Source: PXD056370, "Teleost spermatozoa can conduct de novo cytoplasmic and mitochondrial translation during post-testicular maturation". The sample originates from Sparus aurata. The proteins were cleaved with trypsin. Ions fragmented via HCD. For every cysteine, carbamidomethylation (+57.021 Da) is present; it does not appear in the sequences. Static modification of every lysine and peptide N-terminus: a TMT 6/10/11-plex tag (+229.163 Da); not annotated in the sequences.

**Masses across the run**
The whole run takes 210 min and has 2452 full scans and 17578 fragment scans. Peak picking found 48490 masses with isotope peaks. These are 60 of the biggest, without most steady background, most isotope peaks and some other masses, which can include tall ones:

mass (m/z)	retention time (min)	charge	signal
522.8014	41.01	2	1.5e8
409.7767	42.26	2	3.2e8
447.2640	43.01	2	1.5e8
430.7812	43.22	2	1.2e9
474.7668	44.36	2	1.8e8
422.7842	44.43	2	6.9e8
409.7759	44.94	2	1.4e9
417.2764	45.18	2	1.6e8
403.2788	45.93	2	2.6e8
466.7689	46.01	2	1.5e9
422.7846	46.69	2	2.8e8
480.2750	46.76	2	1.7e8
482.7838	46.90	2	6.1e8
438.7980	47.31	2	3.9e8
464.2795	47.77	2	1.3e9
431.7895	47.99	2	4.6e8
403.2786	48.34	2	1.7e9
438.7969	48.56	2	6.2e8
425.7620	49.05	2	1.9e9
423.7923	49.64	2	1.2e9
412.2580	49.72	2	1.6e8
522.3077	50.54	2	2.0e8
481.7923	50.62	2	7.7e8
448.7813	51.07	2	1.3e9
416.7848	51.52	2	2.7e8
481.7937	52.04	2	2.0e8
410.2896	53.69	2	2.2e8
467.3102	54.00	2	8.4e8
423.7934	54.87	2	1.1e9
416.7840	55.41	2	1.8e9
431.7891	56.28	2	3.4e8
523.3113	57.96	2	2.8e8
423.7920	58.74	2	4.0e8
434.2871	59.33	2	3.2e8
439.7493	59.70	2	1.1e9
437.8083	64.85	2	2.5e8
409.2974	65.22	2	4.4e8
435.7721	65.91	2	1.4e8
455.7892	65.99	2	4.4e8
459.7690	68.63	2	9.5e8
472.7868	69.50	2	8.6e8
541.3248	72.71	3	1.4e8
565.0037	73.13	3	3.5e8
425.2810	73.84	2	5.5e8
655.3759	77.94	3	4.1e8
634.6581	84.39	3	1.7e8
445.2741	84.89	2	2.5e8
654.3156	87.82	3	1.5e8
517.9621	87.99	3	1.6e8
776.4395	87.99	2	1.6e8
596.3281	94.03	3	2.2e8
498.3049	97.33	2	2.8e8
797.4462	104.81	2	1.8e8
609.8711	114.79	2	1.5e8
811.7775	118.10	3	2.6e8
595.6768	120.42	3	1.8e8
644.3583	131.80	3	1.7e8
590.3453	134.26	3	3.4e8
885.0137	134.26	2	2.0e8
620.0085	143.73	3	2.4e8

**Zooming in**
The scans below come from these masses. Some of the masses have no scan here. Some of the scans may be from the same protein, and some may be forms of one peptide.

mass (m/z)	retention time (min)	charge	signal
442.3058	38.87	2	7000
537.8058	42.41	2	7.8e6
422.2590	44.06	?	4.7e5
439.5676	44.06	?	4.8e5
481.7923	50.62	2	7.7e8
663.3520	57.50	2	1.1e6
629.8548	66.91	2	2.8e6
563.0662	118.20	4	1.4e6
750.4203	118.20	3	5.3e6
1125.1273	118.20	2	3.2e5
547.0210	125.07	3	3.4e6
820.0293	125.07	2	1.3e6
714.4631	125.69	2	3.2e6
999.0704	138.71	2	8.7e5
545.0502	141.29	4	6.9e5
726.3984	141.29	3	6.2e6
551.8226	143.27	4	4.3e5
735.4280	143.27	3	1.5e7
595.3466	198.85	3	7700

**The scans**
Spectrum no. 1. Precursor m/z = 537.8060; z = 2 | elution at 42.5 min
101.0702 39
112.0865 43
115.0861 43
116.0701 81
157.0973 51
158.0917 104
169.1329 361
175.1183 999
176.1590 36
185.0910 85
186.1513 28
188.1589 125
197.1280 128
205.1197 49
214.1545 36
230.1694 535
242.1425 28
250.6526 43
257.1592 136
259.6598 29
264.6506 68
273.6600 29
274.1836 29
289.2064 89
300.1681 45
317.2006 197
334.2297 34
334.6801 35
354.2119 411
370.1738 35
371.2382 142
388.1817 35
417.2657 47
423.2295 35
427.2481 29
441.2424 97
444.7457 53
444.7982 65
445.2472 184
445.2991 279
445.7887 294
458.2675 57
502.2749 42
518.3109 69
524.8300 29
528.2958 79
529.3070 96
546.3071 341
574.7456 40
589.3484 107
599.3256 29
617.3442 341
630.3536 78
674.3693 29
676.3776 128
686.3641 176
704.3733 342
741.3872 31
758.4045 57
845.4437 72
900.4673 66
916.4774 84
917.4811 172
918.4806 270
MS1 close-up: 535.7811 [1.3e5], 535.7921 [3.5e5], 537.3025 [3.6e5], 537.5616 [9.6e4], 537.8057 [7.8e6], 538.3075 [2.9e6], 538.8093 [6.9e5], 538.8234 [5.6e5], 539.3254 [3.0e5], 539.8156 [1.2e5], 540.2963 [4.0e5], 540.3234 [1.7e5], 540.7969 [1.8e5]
Proposed peptide: SQTASPVR (near certain)
Peak labels:
y1+ 175.1183
y2+ 274.1836
y3+ 371.2382
y4+ 458.2675
y5+ 529.3070
y6+ 630.3536
y7+ 758.4045
b1+ 317.2006
b3+ 546.3071
b4+ 617.3442
b5+ 704.3733
y1-NH3+ 158.0917
y2-NH3+ 257.1592
y3-NH3+ 354.2119
y4-NH3+ 441.2424
y7-NH3+ 741.3872
b2-H2O+ 427.2481
b3-H2O+ 528.2958
b4-H2O+ 599.3256
b5-H2O+ 686.3641
a1+ 289.2064
a2+ 417.2657
a3+ 518.3109
a4+ 589.3484
a5+ 676.3776
int. SP-CO 157.0973
int. PV-CO 169.1329
int. SP 185.0910
int. PV 197.1280
int. QTAS 388.1817
imm Q 101.0702
imm R-NH3 112.0865
tag ion 230.1694

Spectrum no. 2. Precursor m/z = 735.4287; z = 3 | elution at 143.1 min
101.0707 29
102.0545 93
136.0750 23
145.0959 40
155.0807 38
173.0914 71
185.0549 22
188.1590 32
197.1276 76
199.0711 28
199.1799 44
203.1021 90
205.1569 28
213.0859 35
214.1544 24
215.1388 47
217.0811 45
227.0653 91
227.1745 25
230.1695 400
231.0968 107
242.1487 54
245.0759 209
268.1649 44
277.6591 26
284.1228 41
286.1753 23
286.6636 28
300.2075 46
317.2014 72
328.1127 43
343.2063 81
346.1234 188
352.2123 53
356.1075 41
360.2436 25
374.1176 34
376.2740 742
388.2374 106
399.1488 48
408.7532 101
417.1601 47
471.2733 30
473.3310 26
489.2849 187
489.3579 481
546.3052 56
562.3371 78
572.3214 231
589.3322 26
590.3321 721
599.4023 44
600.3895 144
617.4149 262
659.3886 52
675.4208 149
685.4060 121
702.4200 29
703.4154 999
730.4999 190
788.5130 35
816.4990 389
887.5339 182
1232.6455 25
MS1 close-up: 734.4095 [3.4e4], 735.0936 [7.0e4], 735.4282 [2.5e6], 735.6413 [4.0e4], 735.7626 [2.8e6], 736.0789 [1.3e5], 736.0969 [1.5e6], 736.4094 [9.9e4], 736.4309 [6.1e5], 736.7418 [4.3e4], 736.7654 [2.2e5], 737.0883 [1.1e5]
Proposed peptide: SATTLLATEDEILQLK (near certain)
Peak labels:
y1+ 376.2740
y2+ 489.3579
y3+ 617.4149
y4+ 730.4999
b1+ 317.2014
b2+ 388.2374
b3+ 489.2849
b4+ 590.3321
b5+ 703.4154
b6+ 816.4990
b7+ 887.5339
b10+ 1232.6455
y3-H2O+ 599.4023
y3-NH3+ 600.3895
b3-H2O+ 471.2733
b4-H2O+ 572.3214
b5-H2O+ 685.4060
a2+ 360.2436
a4+ 562.3371
a5+ 675.4208
a6+ 788.5130
int. AT-CO 145.0959
int. AT-H2O 155.0807
int. AT 173.0914
int. TL-H2O 197.1276
int. LL-CO 199.1799
int. TT 203.1021
int. TE-H2O 213.0859
int. LQ-CO 214.1544
int. TL 215.1388
int. ED-CO 217.0811
int. ED-H2O 227.0653
int. LL 227.1745
int. TE 231.0968
int. LQ 242.1487
int. ED 245.0759
int. LAT-H2O 268.1649
int. LAT 286.1753
int. TED-H2O 328.1127
int. TED 346.1234
int. EDE-H2O 356.1075
int. EDE 374.1176
int. ATED 417.1601
imm Q 101.0707
imm E 102.0545
tag ion 230.1695

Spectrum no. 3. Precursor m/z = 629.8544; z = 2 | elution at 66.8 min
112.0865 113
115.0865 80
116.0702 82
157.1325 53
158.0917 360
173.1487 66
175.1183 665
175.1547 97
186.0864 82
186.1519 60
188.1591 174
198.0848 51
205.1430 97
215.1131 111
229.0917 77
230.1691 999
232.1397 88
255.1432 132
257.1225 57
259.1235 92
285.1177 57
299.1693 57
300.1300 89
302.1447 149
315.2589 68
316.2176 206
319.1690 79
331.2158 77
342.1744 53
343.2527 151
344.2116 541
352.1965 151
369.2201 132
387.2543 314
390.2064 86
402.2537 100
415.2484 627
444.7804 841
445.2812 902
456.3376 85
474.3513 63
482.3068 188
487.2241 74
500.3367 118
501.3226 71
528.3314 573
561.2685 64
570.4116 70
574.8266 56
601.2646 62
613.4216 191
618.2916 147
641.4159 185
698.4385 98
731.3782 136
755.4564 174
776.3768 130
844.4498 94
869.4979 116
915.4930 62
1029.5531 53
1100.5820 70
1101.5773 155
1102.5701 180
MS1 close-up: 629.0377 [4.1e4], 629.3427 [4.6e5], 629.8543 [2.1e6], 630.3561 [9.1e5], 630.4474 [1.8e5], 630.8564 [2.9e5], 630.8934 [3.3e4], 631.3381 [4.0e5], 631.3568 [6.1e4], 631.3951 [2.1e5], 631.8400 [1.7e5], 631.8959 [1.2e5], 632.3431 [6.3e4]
Proposed peptide: NALLGGNASGR (near certain)
Peak labels:
y1+ 175.1183
y2+ 232.1397
y3+ 319.1690
y4+ 390.2064
y6+ 561.2685
y7+ 618.2916
y8+ 731.3782
y9+ 844.4498
y10+ 915.4930
b1+ 344.2116
b2+ 415.2484
b3+ 528.3314
b4+ 641.4159
b5+ 698.4385
b6+ 755.4564
b7+ 869.4979
y1-NH3+ 158.0917
y2-NH3+ 215.1131
y3-NH3+ 302.1447
y5-NH3+ 487.2241
y7-NH3+ 601.2646
a1+ 316.2176
a2+ 387.2543
a3+ 500.3367
a4+ 613.4216
int. NA 186.0864
int. GGN 229.0917
int. GGNA 300.1300
int. LGGN 342.1744
imm R-NH3 112.0865
tag ion 230.1691

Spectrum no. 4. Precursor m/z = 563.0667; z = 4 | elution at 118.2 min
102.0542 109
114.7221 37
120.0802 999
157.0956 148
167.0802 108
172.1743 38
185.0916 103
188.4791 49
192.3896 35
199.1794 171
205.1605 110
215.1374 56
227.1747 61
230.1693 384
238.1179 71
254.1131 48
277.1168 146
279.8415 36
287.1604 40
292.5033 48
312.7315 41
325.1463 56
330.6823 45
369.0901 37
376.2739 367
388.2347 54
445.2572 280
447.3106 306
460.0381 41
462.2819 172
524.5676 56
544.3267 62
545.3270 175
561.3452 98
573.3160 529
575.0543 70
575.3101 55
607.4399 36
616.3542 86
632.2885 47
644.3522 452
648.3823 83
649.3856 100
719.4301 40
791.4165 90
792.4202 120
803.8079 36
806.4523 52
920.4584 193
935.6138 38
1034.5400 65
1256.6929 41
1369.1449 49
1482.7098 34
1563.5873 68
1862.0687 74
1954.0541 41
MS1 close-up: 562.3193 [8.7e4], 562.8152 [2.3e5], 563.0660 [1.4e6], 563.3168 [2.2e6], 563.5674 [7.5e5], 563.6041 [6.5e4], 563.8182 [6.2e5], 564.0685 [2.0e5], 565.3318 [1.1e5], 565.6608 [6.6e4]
Proposed peptide: ASGQAFELILSPSASNAK (near certain)
Peak labels:
y1+ 376.2739
y2+ 447.3106
y3+ 561.3452
y4+ 648.3823
y6+ 806.4523
b2+ 388.2347
b3+ 445.2572
b4+ 573.3160
b5+ 644.3522
b6+ 791.4165
b7+ 920.4584
y3-NH3+ 544.3267
a4+ 545.3270
a5+ 616.3542
int. SP-CO 157.0956
int. SP-H2O 167.0802
int. SP 185.0916
int. LI-CO 199.1794
int. LI 227.1747
int. FE 277.1168
imm E 102.0542
imm F 120.0802
tag ion 230.1693

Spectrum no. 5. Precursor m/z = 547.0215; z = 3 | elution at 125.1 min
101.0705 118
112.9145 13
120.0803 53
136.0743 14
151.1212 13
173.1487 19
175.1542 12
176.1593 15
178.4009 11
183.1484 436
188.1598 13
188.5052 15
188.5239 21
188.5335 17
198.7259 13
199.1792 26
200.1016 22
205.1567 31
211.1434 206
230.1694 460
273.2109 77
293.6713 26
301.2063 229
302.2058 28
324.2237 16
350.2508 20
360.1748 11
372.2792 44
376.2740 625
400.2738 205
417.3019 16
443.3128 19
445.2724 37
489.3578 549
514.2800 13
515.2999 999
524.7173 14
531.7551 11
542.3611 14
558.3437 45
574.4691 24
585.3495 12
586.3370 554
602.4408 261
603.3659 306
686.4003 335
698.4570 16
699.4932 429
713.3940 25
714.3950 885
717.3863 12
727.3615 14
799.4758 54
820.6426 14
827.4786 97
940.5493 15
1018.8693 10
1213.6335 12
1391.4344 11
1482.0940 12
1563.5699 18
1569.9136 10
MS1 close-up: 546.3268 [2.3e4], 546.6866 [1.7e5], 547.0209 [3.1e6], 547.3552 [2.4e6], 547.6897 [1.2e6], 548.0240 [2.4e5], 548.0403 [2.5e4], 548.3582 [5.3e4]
Proposed peptide: AVDAQLLPLIK (near certain)
Peak labels:
y1+ 376.2740
y2+ 489.3578
y3+ 602.4408
y4+ 699.4932
y4++ 350.2508
b1+ 301.2063
b2+ 400.2738
b3+ 515.2999
b4+ 586.3370
b5+ 714.3950
b6+ 827.4786
a1+ 273.2109
a2+ 372.2792
a4+ 558.3437
a5+ 686.4003
a6+ 799.4758
int. LP-CO 183.1484
int. AQ 200.1016
int. LP 211.1434
int. LLP 324.2237
imm Q 101.0705
tag ion 230.1694
b1+ M+1 302.2058

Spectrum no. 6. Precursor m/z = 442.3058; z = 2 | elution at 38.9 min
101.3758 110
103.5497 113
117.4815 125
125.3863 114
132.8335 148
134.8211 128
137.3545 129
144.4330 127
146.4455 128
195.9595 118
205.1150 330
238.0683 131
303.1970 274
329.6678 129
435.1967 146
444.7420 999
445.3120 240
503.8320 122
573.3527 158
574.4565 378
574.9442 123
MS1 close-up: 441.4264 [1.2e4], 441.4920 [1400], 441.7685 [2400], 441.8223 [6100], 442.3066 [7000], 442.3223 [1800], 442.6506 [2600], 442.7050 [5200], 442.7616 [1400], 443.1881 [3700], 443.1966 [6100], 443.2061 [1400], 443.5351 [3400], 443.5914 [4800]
Proposed peptide: no peptide assigned

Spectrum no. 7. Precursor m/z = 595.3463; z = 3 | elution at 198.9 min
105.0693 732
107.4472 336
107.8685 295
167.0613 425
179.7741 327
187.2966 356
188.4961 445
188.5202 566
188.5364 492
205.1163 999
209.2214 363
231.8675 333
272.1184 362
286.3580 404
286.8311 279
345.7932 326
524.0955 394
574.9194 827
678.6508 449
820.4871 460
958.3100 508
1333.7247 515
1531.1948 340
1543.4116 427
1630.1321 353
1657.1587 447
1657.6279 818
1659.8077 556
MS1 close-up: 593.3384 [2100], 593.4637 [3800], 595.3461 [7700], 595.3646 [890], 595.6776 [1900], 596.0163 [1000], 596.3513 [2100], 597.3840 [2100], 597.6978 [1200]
Proposed peptide: not identified

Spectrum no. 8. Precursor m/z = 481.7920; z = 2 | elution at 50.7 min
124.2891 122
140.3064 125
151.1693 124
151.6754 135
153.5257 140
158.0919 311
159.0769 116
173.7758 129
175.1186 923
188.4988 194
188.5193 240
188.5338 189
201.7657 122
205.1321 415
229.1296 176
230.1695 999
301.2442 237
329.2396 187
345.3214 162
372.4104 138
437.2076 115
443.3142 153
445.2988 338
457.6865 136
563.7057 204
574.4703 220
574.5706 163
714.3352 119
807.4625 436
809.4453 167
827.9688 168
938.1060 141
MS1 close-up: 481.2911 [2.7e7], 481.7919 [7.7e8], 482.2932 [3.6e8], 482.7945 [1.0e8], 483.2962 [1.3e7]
Proposed peptide: no reliable match

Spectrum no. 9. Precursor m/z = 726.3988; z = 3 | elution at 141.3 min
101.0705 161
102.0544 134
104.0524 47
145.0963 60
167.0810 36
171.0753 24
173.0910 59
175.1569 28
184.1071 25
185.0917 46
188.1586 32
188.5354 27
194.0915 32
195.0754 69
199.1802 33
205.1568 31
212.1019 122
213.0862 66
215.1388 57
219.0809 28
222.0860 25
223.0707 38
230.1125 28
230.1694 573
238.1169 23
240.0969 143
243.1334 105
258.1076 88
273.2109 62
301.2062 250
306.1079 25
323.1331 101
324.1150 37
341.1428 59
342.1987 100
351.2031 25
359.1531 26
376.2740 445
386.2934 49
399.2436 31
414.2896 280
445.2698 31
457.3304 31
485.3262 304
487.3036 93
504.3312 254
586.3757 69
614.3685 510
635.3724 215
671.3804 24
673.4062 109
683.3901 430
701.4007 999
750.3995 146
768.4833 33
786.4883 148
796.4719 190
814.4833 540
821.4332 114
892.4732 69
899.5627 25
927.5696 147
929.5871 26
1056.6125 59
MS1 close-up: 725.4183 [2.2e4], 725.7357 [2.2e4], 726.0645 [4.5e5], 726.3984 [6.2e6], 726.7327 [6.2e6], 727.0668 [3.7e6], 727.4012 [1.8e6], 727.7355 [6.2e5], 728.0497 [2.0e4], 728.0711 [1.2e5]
Proposed peptide: ALAESLLEQTAADMQK (near certain)
Peak labels:
y1+ 376.2740
y2+ 504.3312
y3+ 635.3724
y4+ 750.3995
y5+ 821.4332
y6+ 892.4732
b1+ 301.2062
b2+ 414.2896
b3+ 485.3262
b4+ 614.3685
b5+ 701.4007
b6+ 814.4833
b7+ 927.5696
b8+ 1056.6125
y2-NH3+ 487.3036
b5-H2O+ 683.3901
b6-H2O+ 796.4719
a1+ 273.2109
a2+ 386.2934
a3+ 457.3304
a4+ 586.3757
a5+ 673.4062
a6+ 786.4883
a7+ 899.5627
int. TA-CO 145.0963
int. TA 173.0910
int. QT-H2O 212.1019
int. LE-CO 215.1388
int. QT 230.1125
int. EQ-H2O 240.0969
int. LE 243.1334
int. EQ 258.1076
int. EQT-H2O 341.1428
int. EQT 359.1531
imm Q 101.0705
imm E 102.0544
imm M 104.0524
tag ion 230.1694

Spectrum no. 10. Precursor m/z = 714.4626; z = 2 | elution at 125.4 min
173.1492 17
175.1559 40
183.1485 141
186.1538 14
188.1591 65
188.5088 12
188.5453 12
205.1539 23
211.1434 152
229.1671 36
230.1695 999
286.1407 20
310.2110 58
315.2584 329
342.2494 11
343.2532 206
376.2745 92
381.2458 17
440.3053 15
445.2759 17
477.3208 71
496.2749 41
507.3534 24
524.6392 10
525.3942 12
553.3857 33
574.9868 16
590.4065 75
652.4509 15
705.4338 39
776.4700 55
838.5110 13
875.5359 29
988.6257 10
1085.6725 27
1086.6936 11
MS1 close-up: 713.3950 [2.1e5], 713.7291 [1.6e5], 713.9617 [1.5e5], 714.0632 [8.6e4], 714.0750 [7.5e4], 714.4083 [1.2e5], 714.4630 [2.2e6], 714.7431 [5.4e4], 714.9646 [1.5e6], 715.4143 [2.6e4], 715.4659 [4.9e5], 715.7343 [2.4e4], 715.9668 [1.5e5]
Proposed peptide: IPLVADLTK (near certain)
Peak labels:
y1+ 376.2745
y2+ 477.3208
y3+ 590.4065
y4+ 705.4338
y5+ 776.4700
y6+ 875.5359
y7+ 988.6257
y8+ 1085.6725
b1+ 343.2532
b2+ 440.3053
b3+ 553.3857
b4+ 652.4509
b6+ 838.5110
a1+ 315.2584
a3+ 525.3942
int. VAD 286.1407
int. PLV 310.2110
int. PLVA 381.2458
int. PLVAD 496.2749
tag ion 230.1695
y8+ M+1 1086.6936

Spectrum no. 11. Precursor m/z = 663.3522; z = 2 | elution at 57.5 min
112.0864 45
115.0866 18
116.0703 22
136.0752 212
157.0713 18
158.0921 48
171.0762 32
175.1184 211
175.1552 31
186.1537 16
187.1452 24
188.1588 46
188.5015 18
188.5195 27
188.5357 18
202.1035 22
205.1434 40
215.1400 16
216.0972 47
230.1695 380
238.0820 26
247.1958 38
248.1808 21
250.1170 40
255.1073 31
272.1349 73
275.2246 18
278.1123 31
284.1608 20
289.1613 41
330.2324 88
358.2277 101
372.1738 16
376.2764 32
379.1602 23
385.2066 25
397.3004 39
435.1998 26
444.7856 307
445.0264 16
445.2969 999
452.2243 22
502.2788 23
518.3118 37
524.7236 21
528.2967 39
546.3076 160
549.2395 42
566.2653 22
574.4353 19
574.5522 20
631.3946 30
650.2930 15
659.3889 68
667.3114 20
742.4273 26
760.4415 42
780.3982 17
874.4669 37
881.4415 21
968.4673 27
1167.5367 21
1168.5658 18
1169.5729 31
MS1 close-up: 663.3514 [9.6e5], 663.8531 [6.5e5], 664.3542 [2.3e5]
Proposed peptide: QSTITNYNR (near certain)
Peak labels:
y1+ 175.1184
y2+ 289.1613
y3+ 452.2243
y4+ 566.2653
y5+ 667.3114
y6+ 780.3982
y7+ 881.4415
y8+ 968.4673
b1+ 358.2277
b3+ 546.3076
b4+ 659.3889
b5+ 760.4415
y1-NH3+ 158.0921
y2-NH3+ 272.1349
y3-NH3+ 435.1998
y4-NH3+ 549.2395
y5-NH3+ 650.2930
b3-H2O+ 528.2967
b5-H2O+ 742.4273
a1+ 330.2324
a3+ 518.3118
a4+ 631.3946
int. TNY 379.1602
imm R-NH3 112.0864
imm Y 136.0752
tag ion 230.1695

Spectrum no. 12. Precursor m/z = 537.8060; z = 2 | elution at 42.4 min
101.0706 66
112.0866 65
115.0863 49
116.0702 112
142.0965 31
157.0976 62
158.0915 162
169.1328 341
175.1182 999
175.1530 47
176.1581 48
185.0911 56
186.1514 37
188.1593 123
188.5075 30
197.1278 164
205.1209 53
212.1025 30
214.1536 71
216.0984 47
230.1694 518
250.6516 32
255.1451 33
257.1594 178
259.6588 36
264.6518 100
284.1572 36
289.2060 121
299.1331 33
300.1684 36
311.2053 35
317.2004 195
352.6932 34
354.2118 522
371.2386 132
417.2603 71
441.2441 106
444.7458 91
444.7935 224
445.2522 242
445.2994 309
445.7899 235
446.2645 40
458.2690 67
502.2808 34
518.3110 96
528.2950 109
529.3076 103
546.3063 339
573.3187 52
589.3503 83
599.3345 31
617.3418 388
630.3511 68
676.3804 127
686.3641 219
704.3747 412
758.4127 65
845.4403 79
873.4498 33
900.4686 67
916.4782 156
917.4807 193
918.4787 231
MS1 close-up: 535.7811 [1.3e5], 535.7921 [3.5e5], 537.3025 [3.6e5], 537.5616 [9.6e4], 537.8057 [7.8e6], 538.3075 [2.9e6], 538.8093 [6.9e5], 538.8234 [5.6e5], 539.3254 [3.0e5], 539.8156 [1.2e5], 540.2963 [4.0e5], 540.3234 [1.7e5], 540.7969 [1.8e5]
The same precursor as scan 1 and at about the same time. Shared peaks include scan 1's b4+, b5+, y1+, y3+, y4+, y5+, y6+ and y7+.
Proposed peptide: SQTASPVR (near certain)
Peak labels:
y1+ 175.1182
y3+ 371.2386
y4+ 458.2690
y5+ 529.3076
y6+ 630.3511
y7+ 758.4127
b1+ 317.2004
b3+ 546.3063
b4+ 617.3418
b5+ 704.3747
y1-NH3+ 158.0915
y2-NH3+ 257.1594
y3-NH3+ 354.2118
y4-NH3+ 441.2441
b3-H2O+ 528.2950
b4-H2O+ 599.3345
b5-H2O+ 686.3641
a1+ 289.2060
a2+ 417.2603
a3+ 518.3110
a4+ 589.3503
a5+ 676.3804
int. SP-CO 157.0976
int. PV-CO 169.1328
int. SP 185.0911
int. PV 197.1278
int. SPV 284.1572
imm Q 101.0706
imm R-NH3 112.0866
tag ion 230.1694

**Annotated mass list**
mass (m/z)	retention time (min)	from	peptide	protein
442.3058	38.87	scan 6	unassigned	-
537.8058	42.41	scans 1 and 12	SQTASPVR	SPATA18
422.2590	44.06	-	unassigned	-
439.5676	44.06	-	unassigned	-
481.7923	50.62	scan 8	unassigned	-
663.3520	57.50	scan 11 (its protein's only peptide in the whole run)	QSTITNYNR	ccdc40 (rests on one peptide)
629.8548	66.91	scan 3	NALLGGNASGR	wdr76
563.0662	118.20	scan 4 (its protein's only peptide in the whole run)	ASGQAFELILSPSASNAK	STMN1 (rests on one peptide)
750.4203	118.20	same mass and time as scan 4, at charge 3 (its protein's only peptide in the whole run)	ASGQAFELILSPSASNAK	STMN1 (rests on one peptide)
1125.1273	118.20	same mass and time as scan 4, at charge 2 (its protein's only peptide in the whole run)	ASGQAFELILSPSASNAK	STMN1 (rests on one peptide)
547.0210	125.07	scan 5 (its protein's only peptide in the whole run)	AVDAQLLPLIK	RPL6 (rests on one peptide)
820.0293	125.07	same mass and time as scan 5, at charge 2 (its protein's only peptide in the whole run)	AVDAQLLPLIK	RPL6 (rests on one peptide)
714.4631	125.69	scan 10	IPLVADLTK	prdx2
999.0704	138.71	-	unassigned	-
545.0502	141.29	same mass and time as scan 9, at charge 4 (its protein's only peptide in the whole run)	ALAESLLEQTAADMQK	tekt1 (rests on one peptide)
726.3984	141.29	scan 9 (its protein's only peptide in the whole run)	ALAESLLEQTAADMQK	tekt1 (rests on one peptide)
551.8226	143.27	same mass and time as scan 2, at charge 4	SATTLLATEDEILQLK	SPATA18
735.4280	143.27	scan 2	SATTLLATEDEILQLK	SPATA18
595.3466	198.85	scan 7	unassigned	-

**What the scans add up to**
- Scans 1, 2 and 12: 2 peptides of Mitochondria-eating protein (SPATA18, A0A671YB77). These scans cover residues 158-173 and 456-463 of its 491 residues.